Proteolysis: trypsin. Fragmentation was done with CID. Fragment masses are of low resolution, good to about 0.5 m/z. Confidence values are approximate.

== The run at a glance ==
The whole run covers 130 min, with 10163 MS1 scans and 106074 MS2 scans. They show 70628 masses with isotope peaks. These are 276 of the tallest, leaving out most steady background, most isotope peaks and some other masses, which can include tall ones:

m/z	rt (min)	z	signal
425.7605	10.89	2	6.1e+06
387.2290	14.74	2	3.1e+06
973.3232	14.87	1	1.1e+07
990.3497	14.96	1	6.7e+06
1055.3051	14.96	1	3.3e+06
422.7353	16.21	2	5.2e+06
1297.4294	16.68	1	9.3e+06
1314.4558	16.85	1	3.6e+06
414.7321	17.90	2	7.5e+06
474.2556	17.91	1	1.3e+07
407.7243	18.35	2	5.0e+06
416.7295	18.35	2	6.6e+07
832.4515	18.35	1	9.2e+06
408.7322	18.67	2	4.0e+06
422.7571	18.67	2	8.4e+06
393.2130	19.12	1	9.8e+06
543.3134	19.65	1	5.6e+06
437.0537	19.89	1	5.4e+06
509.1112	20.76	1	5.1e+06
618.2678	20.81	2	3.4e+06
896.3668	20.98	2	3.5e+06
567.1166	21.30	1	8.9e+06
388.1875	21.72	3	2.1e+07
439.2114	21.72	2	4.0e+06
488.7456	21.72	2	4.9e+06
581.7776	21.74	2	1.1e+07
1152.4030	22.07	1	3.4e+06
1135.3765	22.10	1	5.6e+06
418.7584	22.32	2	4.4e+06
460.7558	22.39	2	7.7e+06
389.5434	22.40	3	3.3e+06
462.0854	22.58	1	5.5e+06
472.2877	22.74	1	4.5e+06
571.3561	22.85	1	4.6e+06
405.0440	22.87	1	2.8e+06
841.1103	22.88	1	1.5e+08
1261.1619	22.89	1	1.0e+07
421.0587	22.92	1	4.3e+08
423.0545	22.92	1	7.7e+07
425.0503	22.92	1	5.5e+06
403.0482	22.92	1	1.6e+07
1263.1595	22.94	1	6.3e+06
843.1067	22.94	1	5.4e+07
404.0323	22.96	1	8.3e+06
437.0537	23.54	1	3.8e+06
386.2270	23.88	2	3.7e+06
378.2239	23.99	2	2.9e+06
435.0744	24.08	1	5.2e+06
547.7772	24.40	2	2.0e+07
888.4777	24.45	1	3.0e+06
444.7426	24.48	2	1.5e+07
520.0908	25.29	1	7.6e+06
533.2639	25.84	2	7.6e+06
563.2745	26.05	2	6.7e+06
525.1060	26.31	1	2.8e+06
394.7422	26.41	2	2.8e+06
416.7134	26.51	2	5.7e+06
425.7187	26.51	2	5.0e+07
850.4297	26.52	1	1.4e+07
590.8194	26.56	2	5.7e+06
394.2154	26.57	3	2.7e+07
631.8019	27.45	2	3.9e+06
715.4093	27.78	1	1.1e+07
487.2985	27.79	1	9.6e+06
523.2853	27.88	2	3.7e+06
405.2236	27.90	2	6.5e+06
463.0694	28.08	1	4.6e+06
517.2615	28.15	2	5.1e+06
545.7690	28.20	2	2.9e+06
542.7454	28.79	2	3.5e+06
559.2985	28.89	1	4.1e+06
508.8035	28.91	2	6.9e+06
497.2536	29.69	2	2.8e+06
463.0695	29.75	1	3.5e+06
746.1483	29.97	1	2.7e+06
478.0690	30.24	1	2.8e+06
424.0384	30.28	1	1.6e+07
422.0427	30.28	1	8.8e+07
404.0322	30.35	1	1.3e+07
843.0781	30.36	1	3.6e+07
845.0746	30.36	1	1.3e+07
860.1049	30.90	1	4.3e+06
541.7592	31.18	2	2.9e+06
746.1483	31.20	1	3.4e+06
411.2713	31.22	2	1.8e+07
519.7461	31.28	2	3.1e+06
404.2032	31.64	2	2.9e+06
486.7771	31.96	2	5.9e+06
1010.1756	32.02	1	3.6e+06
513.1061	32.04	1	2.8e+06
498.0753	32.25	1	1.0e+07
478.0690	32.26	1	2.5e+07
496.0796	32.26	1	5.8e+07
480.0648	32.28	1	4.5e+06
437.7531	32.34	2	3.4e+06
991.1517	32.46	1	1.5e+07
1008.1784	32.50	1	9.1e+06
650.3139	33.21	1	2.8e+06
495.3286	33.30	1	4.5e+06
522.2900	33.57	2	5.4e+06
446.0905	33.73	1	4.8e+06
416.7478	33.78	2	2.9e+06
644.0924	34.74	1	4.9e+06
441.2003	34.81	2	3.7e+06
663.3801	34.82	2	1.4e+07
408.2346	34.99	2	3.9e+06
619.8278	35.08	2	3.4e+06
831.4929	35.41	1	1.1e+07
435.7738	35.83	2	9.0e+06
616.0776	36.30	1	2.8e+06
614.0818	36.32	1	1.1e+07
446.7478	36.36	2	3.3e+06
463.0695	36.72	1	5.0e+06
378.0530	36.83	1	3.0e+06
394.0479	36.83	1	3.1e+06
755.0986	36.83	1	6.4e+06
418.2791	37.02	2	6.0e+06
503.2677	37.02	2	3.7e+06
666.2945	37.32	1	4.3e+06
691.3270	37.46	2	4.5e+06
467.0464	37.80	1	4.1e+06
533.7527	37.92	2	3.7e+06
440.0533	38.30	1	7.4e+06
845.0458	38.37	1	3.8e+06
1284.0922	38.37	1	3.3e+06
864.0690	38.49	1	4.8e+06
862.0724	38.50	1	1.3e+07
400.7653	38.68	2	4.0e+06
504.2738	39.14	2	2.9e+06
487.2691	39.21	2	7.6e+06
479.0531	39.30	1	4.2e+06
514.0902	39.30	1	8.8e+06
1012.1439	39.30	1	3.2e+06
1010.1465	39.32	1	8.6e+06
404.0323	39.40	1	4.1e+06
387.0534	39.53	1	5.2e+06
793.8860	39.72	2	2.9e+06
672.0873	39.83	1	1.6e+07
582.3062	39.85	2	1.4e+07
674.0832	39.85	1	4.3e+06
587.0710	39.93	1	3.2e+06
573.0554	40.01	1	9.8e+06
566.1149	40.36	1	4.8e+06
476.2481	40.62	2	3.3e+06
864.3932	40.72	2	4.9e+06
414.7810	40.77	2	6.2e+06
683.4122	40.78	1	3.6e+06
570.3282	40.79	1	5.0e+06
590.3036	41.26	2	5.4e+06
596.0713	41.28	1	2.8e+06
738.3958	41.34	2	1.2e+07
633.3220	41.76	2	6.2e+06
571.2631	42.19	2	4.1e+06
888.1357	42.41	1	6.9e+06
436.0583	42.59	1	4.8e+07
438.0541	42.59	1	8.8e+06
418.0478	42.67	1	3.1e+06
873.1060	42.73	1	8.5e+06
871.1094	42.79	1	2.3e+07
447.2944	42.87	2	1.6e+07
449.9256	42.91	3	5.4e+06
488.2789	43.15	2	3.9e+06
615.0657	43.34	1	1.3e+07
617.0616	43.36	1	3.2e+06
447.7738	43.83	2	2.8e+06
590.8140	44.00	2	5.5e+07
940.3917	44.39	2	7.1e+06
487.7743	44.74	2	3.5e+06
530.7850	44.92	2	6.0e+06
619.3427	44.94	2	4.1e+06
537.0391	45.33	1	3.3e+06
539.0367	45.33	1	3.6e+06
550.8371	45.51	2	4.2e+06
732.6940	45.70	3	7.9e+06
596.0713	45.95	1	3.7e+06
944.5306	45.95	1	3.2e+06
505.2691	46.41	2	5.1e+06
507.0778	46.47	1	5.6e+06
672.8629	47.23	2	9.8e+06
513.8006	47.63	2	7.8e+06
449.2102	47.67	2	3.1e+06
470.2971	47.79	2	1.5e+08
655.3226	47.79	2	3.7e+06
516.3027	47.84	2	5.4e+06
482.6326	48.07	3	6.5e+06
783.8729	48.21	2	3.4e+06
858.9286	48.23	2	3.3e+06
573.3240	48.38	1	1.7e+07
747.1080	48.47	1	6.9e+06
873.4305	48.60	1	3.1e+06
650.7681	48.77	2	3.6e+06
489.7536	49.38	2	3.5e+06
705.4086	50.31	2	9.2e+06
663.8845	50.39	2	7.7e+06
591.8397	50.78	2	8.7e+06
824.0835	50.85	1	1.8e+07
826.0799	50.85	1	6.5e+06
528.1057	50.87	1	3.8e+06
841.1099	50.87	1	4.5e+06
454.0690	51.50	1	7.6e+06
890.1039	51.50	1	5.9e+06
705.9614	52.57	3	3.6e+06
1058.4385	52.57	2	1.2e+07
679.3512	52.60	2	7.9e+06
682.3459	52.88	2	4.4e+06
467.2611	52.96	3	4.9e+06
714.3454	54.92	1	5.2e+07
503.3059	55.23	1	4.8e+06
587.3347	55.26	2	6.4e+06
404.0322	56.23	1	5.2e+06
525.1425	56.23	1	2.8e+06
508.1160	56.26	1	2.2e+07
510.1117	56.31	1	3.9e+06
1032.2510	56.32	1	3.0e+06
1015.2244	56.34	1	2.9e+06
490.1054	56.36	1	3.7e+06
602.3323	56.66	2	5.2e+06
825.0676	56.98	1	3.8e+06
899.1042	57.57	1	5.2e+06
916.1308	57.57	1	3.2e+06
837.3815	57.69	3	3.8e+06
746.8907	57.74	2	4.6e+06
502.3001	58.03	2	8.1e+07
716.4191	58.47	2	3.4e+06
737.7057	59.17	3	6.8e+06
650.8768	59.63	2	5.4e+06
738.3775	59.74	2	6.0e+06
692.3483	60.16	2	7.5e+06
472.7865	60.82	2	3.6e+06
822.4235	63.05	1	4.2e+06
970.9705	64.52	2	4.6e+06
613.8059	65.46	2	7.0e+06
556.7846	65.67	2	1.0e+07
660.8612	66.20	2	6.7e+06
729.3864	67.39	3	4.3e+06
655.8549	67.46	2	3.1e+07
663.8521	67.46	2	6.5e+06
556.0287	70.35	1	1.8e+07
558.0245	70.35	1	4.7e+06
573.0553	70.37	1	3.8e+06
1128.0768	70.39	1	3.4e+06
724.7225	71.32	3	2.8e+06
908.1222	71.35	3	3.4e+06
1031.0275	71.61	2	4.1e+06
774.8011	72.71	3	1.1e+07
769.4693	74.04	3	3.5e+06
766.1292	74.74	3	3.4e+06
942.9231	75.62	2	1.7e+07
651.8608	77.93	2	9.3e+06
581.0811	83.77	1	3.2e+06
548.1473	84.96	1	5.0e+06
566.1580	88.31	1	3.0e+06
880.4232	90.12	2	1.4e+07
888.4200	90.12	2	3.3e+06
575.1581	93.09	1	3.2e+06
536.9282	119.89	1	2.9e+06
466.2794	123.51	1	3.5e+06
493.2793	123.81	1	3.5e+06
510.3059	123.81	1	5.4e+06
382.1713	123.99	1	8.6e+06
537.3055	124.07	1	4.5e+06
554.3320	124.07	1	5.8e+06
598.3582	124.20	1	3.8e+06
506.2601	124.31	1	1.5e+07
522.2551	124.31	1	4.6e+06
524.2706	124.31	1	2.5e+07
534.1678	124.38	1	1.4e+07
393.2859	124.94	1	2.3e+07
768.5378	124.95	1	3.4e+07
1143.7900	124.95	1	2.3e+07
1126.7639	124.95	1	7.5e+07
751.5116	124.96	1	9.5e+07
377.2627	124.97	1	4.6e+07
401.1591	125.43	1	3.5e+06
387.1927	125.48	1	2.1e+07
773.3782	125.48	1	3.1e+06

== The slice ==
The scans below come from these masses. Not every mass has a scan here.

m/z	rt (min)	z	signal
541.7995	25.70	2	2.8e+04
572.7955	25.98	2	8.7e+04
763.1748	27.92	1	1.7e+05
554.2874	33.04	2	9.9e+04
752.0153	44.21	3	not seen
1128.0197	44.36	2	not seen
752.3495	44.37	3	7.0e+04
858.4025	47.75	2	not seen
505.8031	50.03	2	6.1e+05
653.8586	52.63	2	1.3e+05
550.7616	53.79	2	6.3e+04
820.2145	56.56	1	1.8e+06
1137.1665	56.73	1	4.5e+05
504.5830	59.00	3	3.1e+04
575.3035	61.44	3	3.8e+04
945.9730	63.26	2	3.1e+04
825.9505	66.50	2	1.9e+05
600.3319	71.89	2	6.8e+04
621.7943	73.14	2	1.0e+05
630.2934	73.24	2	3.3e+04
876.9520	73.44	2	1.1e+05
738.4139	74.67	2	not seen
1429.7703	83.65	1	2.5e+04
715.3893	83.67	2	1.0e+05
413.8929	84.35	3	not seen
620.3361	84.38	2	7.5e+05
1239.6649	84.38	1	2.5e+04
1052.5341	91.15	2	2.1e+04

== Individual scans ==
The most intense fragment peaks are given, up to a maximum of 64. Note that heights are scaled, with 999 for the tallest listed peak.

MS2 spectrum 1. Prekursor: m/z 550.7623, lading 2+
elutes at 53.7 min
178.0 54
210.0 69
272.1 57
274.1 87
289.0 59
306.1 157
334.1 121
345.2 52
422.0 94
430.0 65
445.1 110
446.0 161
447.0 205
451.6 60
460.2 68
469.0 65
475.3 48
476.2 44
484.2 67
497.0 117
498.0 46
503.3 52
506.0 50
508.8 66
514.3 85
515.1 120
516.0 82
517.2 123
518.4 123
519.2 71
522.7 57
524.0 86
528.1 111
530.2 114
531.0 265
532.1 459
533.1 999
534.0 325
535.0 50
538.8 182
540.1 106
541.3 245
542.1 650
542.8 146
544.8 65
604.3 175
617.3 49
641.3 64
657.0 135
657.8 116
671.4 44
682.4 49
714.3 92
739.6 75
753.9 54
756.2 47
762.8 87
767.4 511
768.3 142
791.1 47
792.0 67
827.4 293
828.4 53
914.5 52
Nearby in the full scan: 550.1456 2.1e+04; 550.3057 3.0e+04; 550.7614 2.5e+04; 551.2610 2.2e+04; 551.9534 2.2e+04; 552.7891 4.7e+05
Possible peptides: {"WFYSGDIGR": 0.99}
What each peak is: 306.1 is a2, 334.1 is b2, 345.2 is y3, 460.2 is y4, 517.2 is y5, 542.1 is parent-H2O++, 604.3 is y6, 641.3 is b5, 756.2 is b6, 767.4 is y7, 768.3 is y7 isotope, 914.5 is y8

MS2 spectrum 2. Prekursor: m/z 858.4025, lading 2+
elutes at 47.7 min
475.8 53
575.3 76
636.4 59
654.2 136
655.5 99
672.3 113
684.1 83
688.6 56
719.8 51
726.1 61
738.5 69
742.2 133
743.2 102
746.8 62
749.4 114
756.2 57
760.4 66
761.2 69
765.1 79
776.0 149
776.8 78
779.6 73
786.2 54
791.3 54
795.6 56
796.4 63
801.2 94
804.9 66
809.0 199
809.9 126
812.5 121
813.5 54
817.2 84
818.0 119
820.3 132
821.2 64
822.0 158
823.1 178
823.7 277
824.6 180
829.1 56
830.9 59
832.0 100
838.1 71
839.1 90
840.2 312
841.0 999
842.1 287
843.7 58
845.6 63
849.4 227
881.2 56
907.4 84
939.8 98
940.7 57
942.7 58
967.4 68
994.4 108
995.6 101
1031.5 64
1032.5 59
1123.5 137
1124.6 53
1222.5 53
Possible peptides: {"ASGYDVESSASSDSILK": 0.99}
What each peak is: 749.4 is y7, 791.3 is b8-H2O, 820.3 is y8, 821.2 is y8 isotope, 823.1 is y16++, 849.4 is parent-H2O++, 907.4 is y9, 967.4 is b10, 994.4 is y10, 1123.5 is y11, 1124.6 is y11 isotope, 1222.5 is y12

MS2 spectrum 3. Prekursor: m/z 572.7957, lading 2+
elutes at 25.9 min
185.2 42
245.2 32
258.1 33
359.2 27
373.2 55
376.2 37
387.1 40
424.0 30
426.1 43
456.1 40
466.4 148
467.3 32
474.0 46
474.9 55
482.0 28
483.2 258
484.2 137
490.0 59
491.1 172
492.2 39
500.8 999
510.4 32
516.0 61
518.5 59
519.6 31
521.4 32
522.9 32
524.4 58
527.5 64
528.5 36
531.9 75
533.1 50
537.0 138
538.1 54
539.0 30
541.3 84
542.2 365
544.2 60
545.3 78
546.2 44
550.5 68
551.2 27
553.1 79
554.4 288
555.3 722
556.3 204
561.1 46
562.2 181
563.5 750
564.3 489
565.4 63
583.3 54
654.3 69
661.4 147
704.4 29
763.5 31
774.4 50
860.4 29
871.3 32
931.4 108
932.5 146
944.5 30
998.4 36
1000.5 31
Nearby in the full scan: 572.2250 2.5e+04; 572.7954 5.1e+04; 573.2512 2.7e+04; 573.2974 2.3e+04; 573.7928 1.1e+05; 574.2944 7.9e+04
Possible peptides: {"GSPEIVADTQK": 0.99}
What each peak is: 258.1 is y2-NH3, 359.2 is y3-NH3, 376.2 is y3, 491.1 is y4, 492.2 is y4 isotope, 500.8 is y9++, 555.3 is a6, 562.2 is y5, 563.5 is parent-H2O++, 583.3 is b6, 654.3 is b7, 661.4 is y6, 774.4 is y7, 998.4 is b10, 1000.5 is y9

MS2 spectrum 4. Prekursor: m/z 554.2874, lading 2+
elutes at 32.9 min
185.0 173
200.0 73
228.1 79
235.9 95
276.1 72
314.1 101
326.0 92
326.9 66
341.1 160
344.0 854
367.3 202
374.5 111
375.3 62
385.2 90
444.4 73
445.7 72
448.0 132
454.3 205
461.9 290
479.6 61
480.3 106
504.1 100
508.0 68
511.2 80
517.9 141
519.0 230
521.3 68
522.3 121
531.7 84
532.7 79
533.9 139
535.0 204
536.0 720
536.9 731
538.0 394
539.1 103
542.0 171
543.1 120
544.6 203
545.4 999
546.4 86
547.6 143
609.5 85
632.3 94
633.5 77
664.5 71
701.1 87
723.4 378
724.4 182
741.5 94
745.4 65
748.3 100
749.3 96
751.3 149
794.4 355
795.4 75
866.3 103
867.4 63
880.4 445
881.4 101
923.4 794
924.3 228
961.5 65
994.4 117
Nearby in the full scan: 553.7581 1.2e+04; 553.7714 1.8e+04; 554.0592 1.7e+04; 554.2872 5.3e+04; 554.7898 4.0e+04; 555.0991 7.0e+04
Possible peptides: {"LAEANEIGYK": 0.99}
What each peak is: 185.0 is b2, 314.1 is b3, 367.3 is y3 or b4-H2O, 385.2 is b4, 480.3 is y4, 545.4 is parent-H2O++, 609.5 is y5, 723.4 is y6, 724.4 is y6 isotope, 741.5 is b7, 794.4 is y7, 795.4 is y7 isotope, 923.4 is y8, 924.3 is y8 isotope, 961.5 is b9, 994.4 is y9

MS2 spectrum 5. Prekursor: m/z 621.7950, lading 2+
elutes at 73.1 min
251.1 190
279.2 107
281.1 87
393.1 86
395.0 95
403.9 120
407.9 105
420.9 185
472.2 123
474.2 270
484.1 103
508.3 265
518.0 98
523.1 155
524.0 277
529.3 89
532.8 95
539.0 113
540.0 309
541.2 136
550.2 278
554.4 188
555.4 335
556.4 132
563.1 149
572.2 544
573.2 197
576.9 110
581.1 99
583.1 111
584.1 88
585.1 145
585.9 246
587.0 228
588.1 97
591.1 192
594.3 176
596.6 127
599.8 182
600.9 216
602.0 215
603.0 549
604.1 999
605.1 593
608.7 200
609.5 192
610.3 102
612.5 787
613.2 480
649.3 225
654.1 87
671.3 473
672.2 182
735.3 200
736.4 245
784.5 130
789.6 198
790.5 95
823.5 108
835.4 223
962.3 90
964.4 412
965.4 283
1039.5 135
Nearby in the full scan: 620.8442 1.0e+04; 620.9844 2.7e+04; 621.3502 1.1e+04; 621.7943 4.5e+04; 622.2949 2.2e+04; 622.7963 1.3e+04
Possible peptides: {"MFEDAVDLFR": 0.98}
What each peak is: 251.1 is a2, 279.2 is b2, 407.9 is b3, 523.1 is b4, 550.2 is y4, 594.3 is b5, 612.5 is parent-H2O++, 649.3 is y5, 835.4 is y7, 964.4 is y8, 965.4 is y8 isotope

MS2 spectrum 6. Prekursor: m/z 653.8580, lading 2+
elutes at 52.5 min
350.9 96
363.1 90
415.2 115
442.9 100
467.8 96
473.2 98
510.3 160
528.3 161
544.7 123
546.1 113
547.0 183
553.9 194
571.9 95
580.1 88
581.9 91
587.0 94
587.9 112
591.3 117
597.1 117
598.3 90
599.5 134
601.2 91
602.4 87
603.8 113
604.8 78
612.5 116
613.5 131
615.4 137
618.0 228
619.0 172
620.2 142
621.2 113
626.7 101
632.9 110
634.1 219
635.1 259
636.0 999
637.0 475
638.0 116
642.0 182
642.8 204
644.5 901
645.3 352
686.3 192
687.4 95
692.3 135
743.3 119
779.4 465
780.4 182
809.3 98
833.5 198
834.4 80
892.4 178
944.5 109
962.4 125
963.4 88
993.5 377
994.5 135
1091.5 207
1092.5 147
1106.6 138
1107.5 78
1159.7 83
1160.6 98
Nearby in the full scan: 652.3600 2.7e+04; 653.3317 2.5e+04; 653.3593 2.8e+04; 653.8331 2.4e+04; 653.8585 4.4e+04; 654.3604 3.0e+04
Possible peptides: {"SLITLSTEVDTK": 0.99}
What each peak is: 363.1 is y3, 415.2 is b4, 510.3 is b5-H2O, 528.3 is b5, 553.9 is y10++, 591.3 is y5, 615.4 is b6, 644.5 is parent-H2O++, 692.3 is y6, 779.4 is y7, 780.4 is y7 isotope, 892.4 is y8, 944.5 is b9, 993.5 is y9, 994.5 is y9 isotope, 1106.6 is y10, 1107.5 is y10 isotope, 1160.6 is b11

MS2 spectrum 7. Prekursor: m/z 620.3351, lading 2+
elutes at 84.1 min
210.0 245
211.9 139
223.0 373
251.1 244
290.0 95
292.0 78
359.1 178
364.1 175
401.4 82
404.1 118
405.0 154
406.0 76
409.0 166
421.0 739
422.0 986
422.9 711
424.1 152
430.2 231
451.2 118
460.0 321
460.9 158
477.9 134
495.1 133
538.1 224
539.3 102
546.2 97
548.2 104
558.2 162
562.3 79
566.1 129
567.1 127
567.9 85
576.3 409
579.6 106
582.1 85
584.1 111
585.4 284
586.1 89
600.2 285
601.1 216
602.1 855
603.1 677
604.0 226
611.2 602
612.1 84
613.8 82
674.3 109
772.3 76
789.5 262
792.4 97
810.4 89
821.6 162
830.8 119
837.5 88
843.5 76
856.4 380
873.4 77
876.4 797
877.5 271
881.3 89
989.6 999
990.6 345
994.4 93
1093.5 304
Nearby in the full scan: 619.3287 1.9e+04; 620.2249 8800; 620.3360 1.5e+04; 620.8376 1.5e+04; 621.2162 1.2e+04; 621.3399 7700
Possible peptides: {"SYLSDMLALVK": 0.99}
What each peak is: 223.0 is a2, 251.1 is b2, 359.1 is y3, 364.1 is b3, 430.2 is y4, 451.2 is b4, 548.2 is b5-H2O, 566.1 is b5, 611.2 is parent-H2O++, 674.3 is y6, 772.3 is y7-NH3, 789.5 is y7, 792.4 is b7-H2O, 810.4 is b7, 876.4 is y8, 877.5 is y8 isotope, 881.3 is b8, 989.6 is y9, 990.6 is y9 isotope, 994.4 is b9, 1093.5 is b10

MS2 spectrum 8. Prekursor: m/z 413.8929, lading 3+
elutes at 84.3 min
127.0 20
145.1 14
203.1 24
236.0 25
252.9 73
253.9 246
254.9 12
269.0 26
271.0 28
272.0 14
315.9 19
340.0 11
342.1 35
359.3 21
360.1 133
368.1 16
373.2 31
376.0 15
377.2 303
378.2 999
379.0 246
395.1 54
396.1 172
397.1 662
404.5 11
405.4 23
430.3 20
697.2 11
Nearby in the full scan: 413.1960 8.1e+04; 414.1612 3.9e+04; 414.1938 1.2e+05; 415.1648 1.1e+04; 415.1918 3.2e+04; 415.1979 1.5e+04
Possible peptides: {"SYLSDMLALVK": 0.90}
What each peak is: 342.1 is y3-NH3, 359.3 is y3, 395.1 is y7++, 397.1 is b7-H2O++, 430.3 is y4

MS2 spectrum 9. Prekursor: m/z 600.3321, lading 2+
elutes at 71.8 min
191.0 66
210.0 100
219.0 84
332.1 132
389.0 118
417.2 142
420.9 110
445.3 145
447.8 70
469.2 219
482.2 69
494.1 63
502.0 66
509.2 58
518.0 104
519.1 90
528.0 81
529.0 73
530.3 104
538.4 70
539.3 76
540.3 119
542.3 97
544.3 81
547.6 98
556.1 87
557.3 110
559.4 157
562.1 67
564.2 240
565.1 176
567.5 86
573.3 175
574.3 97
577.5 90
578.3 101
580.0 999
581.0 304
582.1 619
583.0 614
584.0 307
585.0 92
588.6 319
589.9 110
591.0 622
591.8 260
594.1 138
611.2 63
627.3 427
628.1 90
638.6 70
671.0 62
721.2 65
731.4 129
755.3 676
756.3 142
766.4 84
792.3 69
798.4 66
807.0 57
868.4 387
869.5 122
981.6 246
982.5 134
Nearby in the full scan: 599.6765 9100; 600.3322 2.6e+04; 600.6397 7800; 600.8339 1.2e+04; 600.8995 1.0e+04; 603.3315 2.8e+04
Possible peptides: {"FALIQSAFFR": 0.99}
What each peak is: 191.0 is a2, 219.0 is b2, 332.1 is b3, 417.2 is a4, 445.3 is b4, 469.2 is y3, 482.2 is y8-H2O++, 540.3 is y4, 573.3 is b5, 591.0 is parent-H2O++, 627.3 is y5, 628.1 is y5 isotope, 731.4 is b7, 755.3 is y6, 756.3 is y6 isotope, 868.4 is y7, 869.5 is y7 isotope, 981.6 is y8, 982.5 is y8 isotope

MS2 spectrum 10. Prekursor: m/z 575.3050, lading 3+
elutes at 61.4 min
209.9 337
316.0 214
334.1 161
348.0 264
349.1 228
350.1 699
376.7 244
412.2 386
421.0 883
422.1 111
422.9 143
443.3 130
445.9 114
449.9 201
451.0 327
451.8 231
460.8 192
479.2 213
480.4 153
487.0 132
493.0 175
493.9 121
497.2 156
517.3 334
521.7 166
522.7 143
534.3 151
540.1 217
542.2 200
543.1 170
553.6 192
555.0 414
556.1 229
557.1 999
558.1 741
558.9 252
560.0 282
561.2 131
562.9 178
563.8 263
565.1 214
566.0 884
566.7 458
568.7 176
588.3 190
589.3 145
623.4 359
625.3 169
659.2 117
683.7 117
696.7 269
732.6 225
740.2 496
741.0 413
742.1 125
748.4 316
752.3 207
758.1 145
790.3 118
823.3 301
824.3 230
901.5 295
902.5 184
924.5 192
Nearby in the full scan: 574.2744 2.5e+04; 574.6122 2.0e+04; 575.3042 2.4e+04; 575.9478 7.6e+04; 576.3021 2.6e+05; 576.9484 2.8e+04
Possible peptides: {"HEDLQEAPLLVFANK": 0.98}
What each peak is: 376.7 is b6++, 412.2 is b7++, 460.8 is b8++, 479.2 is y4, 487.0 is y9++, 517.3 is b9++, 623.4 is b11++, 732.6 is b13++, 752.3 is b6, 823.3 is b7, 901.5 is y8, 902.5 is y8 isotope

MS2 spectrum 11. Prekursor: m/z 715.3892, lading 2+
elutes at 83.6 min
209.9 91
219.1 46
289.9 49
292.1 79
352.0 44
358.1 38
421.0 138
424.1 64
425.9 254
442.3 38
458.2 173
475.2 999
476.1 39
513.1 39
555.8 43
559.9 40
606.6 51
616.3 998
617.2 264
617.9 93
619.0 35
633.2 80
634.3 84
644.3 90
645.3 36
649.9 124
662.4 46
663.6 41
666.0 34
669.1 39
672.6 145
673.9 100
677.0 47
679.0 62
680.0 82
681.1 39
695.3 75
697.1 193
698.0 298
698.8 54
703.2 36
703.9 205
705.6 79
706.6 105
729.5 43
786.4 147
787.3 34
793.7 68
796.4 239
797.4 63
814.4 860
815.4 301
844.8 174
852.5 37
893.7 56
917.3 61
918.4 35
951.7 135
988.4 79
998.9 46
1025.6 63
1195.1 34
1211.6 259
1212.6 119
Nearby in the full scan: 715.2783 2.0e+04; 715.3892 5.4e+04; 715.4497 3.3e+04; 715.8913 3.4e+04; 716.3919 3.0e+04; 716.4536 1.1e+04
Possible peptides: {"GLGLTAMGIPNSVSI": 0.99}
What each peak is: 219.1 is y2, 442.3 is b5, 616.3 is y6, 617.2 is y6 isotope, 644.3 is b7, 645.3 is b7 isotope, 706.6 is parent-H2O++, 729.5 is y7, 786.4 is y8, 787.3 is y8 isotope, 796.4 is b9-H2O, 797.4 is b9-H2O isotope, 814.4 is b9, 815.4 is b9 isotope, 988.4 is y10, 1025.6 is b11, 1211.6 is b13, 1212.6 is b13 isotope

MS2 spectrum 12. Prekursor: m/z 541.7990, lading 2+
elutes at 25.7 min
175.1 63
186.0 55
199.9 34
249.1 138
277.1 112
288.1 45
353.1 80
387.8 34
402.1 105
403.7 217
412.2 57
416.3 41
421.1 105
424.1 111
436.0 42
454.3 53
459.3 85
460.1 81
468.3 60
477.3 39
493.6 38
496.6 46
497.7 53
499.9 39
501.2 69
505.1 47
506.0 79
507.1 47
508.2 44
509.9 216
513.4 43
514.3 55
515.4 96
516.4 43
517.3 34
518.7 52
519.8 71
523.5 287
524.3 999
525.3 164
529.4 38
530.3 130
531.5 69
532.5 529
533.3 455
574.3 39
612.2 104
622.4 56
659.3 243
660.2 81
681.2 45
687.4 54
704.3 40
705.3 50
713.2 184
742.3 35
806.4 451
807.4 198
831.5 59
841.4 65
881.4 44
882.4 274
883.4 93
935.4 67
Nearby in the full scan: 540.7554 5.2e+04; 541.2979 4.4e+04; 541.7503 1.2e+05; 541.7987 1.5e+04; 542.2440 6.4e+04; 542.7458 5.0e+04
Possible peptides: {"YSGSIDALKK selected as M+1": 0.90}
What each peak is: 459.3 is y4, 532.5 is parent-H2O++, 574.3 is y5, 687.4 is y6, 831.5 is y8, 935.4 is b9

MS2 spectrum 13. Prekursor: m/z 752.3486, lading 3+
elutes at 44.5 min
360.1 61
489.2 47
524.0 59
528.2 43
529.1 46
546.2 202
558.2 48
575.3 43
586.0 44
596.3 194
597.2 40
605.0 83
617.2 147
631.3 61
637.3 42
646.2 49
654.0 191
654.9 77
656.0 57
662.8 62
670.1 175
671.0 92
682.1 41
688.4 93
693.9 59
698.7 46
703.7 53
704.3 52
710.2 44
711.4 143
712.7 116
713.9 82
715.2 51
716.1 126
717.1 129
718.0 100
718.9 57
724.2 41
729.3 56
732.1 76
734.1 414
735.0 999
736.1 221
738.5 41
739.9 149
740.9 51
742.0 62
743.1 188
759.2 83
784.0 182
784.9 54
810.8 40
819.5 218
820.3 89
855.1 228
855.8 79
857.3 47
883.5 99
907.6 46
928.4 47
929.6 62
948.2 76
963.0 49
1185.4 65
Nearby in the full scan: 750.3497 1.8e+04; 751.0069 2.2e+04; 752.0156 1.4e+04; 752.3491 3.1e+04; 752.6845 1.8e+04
Possible peptides: {"VEDGEGAAGAAADAPAAAAAAGEGQR selected as M+1": 0.90}
What each peak is: 360.1 is y3, 489.2 is y4, 528.2 is y5-H2O, 546.2 is y5, 617.2 is y6, 688.4 is y7, 711.4 is b8-H2O, 712.7 is b17++, 729.3 is b8, 735.0 is y17++, 759.2 is y8, 784.0 is b19++, 819.5 is b20++, 855.1 is b21++, 857.3 is b10, 883.5 is b22++, 928.4 is b11, 1185.4 is b14

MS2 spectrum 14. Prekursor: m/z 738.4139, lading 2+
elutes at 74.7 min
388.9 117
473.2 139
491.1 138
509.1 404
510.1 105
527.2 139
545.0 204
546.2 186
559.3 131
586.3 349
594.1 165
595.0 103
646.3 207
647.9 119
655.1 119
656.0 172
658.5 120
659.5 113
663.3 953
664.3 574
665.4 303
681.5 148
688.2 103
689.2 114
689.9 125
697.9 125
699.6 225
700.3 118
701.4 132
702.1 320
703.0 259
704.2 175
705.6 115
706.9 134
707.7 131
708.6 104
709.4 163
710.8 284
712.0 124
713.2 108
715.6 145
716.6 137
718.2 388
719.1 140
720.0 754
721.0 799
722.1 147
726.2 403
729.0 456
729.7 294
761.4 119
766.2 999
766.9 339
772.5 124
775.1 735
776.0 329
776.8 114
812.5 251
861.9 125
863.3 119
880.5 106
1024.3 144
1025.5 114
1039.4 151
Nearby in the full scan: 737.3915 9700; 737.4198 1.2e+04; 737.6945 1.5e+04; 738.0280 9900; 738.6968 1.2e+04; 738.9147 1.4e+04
Possible peptides: {"YGTDGGLLLLQLGR": 0.75, "other": 0.25}
What each peak is: 473.2 is y4, 586.3 is y5, 646.3 is b7-H2O, 681.5 is y6-H2O, 699.6 is y6, 729.7 is parent-H2O++, 812.5 is y7

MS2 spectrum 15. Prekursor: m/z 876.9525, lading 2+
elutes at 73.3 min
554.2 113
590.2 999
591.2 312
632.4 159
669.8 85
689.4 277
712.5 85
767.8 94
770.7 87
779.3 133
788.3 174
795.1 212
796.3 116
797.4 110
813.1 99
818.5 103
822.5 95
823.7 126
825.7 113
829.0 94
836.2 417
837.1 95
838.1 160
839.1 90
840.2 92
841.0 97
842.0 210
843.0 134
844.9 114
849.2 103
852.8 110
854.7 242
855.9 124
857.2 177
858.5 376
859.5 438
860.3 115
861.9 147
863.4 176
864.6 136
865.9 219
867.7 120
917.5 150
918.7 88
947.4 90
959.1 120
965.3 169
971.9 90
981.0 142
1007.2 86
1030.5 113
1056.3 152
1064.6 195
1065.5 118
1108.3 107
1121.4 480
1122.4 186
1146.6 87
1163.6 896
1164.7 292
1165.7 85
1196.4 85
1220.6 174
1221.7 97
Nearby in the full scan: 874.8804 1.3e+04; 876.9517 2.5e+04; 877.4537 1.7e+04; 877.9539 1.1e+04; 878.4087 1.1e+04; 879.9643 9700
Possible peptides: {"SGFQIVGFEVVPC[+57.0215]SVK": 0.90}
What each peak is: 590.2 is y5, 591.2 is y5 isotope, 632.4 is b6, 689.4 is y6 or b7, 788.3 is y7, 836.2 is b8, 837.1 is b8 isotope, 917.5 is y8, 918.7 is y8 isotope, 947.4 is b9-H2O, 965.3 is b9, 1064.6 is y9 or b10, 1121.4 is y10, 1122.4 is y10 isotope, 1146.6 is b11-NH3, 1163.6 is b11, 1164.7 is b11 isotope, 1220.6 is y11, 1221.7 is y11 isotope

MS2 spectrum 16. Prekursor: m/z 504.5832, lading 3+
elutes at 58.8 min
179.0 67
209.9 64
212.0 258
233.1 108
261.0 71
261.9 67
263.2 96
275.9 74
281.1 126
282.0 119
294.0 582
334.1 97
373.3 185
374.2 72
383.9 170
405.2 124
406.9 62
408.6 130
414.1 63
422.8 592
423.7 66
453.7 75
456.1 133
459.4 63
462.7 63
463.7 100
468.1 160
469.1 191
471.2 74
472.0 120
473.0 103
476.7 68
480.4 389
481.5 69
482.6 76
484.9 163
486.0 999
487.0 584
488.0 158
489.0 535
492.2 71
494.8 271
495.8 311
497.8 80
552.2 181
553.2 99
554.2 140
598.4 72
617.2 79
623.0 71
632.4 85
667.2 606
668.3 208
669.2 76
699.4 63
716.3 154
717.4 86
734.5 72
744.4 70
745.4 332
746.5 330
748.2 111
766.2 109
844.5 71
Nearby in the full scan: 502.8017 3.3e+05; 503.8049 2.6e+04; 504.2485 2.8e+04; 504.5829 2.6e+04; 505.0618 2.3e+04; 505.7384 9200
Possible peptides: {"KPPGFAFVDFDDR selected as M+1": 0.99}
What each peak is: 334.1 is y5++, 373.3 is b7++, 383.9 is y6++, 405.2 is y3, 422.8 is b8++, 480.4 is b9++, 552.2 is y4, 554.2 is b10++, 598.4 is b6, 667.2 is y5, 668.3 is y5 isotope, 745.4 is b7, 766.2 is y6, 844.5 is b8

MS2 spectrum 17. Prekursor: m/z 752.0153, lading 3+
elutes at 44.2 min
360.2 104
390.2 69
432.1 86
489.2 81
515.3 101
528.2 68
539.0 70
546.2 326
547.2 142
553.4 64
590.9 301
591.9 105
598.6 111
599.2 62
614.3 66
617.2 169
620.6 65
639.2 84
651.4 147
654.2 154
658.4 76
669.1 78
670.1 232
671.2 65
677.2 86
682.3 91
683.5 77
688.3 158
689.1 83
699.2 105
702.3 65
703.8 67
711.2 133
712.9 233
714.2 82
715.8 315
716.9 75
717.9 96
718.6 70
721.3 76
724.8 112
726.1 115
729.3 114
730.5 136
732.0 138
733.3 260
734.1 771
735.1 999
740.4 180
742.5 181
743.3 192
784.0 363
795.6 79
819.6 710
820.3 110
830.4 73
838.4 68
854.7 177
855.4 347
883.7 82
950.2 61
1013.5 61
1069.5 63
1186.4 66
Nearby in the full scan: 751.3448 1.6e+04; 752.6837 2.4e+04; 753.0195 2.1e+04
Possible peptides: {"VEDGEGAAGAAADAPAAAAAAGEGQR": 0.90}
What each peak is: 360.2 is y3, 489.2 is y4, 528.2 is y5-H2O, 546.2 is y5, 547.2 is y5 isotope, 599.2 is y6-H2O, 617.2 is y6, 658.4 is b7, 677.2 is b16++, 688.3 is y7, 689.1 is y7 isotope, 699.2 is y16++, 703.8 is b17-H2O++, 711.2 is b8-H2O, 712.9 is b17++, 729.3 is b8, 735.1 is y17++, 784.0 is b19++, 819.6 is b20++, 830.4 is y9, 883.7 is b22++, 1013.5 is y24++, 1069.5 is y12

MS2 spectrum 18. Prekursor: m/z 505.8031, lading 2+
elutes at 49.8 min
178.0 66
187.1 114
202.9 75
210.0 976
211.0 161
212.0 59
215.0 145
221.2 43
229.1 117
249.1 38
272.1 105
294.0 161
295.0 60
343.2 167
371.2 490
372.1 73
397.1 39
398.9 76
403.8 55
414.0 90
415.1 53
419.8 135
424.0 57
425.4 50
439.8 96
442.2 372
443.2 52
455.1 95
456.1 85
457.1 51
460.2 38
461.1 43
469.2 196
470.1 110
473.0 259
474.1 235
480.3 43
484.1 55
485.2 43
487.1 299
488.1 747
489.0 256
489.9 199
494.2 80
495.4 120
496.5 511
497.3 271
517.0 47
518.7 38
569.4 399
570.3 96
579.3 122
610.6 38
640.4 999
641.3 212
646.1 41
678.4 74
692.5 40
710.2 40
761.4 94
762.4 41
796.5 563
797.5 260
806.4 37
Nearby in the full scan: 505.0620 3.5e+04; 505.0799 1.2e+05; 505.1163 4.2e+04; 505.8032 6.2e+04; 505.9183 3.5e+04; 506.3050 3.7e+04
Possible peptides: {"DVGVAPALIR": 0.95}
What each peak is: 187.1 is a2, 215.0 is b2, 272.1 is b3, 343.2 is a4, 371.2 is b4, 372.1 is b4 isotope, 398.9 is y8++, 442.2 is b5, 443.2 is b5 isotope, 496.5 is parent-H2O++, 569.4 is y5, 570.3 is y5 isotope, 640.4 is y6, 641.3 is y6 isotope, 796.5 is y8, 797.5 is y8 isotope

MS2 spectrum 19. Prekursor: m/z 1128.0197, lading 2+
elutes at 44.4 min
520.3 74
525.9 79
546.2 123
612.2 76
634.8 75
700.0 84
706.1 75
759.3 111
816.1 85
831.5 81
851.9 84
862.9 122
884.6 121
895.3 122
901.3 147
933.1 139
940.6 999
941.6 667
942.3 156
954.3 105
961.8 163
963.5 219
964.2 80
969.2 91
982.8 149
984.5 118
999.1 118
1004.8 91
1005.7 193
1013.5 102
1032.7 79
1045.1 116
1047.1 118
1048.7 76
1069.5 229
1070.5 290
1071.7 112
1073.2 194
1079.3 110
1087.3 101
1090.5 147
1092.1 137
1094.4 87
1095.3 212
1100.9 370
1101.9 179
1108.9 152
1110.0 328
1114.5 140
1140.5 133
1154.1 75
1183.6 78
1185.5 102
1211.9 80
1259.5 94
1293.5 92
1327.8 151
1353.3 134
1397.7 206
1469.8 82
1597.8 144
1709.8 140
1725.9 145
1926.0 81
Possible peptides: {"VEDGEGAAGAAADAPAAAAAAGEGQR selected as M+1": 0.90}
What each peak is: 546.2 is y5, 759.3 is y8, 862.9 is y21++, 901.3 is y10, 1013.5 is y24++, 1069.5 is y12, 1114.5 is b13, 1140.5 is y13, 1185.5 is b14, 1397.7 is y16

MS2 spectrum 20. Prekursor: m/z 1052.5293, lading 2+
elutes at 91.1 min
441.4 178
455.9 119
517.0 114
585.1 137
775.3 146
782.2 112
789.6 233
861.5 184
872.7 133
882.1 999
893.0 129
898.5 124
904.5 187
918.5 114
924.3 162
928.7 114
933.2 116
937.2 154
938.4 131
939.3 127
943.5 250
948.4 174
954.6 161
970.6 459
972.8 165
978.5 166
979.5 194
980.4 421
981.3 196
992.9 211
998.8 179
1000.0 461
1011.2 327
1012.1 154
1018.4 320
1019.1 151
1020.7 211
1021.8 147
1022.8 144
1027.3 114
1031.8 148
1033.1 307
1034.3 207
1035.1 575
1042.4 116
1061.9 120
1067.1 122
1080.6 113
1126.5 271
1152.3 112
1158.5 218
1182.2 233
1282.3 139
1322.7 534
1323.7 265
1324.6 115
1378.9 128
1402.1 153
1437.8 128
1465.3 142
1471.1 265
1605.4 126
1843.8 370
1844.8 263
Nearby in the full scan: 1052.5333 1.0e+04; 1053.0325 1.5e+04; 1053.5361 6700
Possible peptides: {"DILPDLDPVFSDPYSAALR": 0.90}
What each peak is: 782.2 is b7, 861.5 is b8-H2O, 882.1 is y16++, 978.5 is b9, 979.5 is y9, 1126.5 is y10, 1322.7 is y12, 1323.7 is y12 isotope, 1437.8 is y13

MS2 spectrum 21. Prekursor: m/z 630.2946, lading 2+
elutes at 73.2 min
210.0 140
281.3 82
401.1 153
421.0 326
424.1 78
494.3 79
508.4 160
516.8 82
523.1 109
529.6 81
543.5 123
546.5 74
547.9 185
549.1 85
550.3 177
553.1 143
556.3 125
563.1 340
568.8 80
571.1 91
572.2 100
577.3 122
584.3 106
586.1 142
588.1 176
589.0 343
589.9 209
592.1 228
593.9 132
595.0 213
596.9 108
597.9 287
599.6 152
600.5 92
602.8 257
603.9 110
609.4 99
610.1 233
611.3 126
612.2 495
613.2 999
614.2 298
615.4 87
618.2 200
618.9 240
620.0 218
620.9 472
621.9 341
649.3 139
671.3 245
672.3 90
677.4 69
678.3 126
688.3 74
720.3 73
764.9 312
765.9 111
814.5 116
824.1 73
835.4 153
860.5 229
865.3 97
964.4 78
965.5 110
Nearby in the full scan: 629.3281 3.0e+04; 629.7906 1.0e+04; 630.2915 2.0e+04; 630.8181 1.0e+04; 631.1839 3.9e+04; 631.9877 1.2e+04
Possible peptides: {"M[+15.9949]FEDAVDLFR selected as M+1": 0.90}
What each peak is: 424.1 is b3, 550.3 is y4, 556.3 is y9++, 610.1 is b5, 620.9 is parent-H2O++, 649.3 is y5, 720.3 is y6, 824.1 is b7, 835.4 is y7, 964.4 is y8

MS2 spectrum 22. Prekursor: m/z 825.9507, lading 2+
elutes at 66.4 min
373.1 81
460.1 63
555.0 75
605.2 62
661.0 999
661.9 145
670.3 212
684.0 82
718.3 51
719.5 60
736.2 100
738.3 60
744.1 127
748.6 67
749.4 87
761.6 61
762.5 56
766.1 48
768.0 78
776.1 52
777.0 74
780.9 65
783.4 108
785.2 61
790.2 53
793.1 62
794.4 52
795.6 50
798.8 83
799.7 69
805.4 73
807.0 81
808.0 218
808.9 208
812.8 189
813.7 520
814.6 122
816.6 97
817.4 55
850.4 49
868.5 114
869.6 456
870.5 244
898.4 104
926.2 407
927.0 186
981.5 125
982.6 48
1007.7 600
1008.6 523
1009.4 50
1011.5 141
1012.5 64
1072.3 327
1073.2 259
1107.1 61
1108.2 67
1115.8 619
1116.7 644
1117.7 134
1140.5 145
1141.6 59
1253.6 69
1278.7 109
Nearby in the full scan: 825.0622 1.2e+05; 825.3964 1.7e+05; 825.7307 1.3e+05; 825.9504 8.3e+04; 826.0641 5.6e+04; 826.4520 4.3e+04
Possible peptides: {"VLGQLELDLPEAPEK": 0.90}
What each peak is: 373.1 is y3, 670.3 is y6, 783.4 is y7, 850.4 is b8-H2O, 868.5 is b8, 898.4 is y8, 981.5 is b9, 982.6 is b9 isotope, 1011.5 is y9, 1012.5 is y9 isotope, 1140.5 is y10, 1141.6 is y10 isotope, 1253.6 is y11, 1278.7 is b12

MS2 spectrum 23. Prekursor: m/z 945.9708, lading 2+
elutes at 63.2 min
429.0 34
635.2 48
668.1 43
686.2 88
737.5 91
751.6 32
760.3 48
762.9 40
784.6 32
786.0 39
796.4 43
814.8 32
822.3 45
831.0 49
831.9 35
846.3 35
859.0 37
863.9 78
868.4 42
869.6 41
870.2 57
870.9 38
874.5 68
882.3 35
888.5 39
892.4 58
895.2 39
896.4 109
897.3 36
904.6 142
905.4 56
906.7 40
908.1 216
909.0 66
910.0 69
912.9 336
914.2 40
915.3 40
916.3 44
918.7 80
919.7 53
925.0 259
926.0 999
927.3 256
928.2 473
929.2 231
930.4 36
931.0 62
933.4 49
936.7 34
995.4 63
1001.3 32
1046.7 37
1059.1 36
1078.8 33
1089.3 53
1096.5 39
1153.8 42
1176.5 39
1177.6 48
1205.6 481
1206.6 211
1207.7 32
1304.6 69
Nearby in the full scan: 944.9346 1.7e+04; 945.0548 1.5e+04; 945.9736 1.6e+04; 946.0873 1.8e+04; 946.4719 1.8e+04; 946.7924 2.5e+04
Possible peptides: {"TQVEEVPLSLC[+57.0215]QFQGR": 0.99}
What each peak is: 635.2 is y5, 686.2 is b6, 868.4 is a8, 896.4 is b8, 897.3 is b8 isotope, 995.4 is y8, 1096.5 is b10, 1205.6 is y10, 1206.6 is y10 isotope, 1304.6 is y11

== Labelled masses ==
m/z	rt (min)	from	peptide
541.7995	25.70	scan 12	YSGSIDALKK selected as M+1
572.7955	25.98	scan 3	GSPEIVADTQK
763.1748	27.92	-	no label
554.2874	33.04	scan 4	LAEANEIGYK
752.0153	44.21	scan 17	VEDGEGAAGAAADAPAAAAAAGEGQR
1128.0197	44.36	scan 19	VEDGEGAAGAAADAPAAAAAAGEGQR selected as M+1
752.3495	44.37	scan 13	VEDGEGAAGAAADAPAAAAAAGEGQR selected as M+1
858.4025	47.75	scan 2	ASGYDVESSASSDSILK
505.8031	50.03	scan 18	DVGVAPALIR
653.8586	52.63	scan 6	SLITLSTEVDTK
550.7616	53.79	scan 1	WFYSGDIGR
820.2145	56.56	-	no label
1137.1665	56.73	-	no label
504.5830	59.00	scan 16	KPPGFAFVDFDDR selected as M+1
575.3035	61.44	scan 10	HEDLQEAPLLVFANK
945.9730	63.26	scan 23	TQVEEVPLSLC[+57.0215]QFQGR
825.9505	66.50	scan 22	VLGQLELDLPEAPEK
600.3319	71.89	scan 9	FALIQSAFFR
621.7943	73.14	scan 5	MFEDAVDLFR
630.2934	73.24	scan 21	M[+15.9949]FEDAVDLFR selected as M+1
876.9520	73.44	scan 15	SGFQIVGFEVVPC[+57.0215]SVK
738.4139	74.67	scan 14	YGTDGGLLLLQLGR (uncertain)
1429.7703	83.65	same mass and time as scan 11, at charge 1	GLGLTAMGIPNSVSI
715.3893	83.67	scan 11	GLGLTAMGIPNSVSI
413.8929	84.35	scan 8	SYLSDMLALVK
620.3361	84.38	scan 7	SYLSDMLALVK
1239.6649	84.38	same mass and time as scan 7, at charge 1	SYLSDMLALVK
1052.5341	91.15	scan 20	DILPDLDPVFSDPYSAALR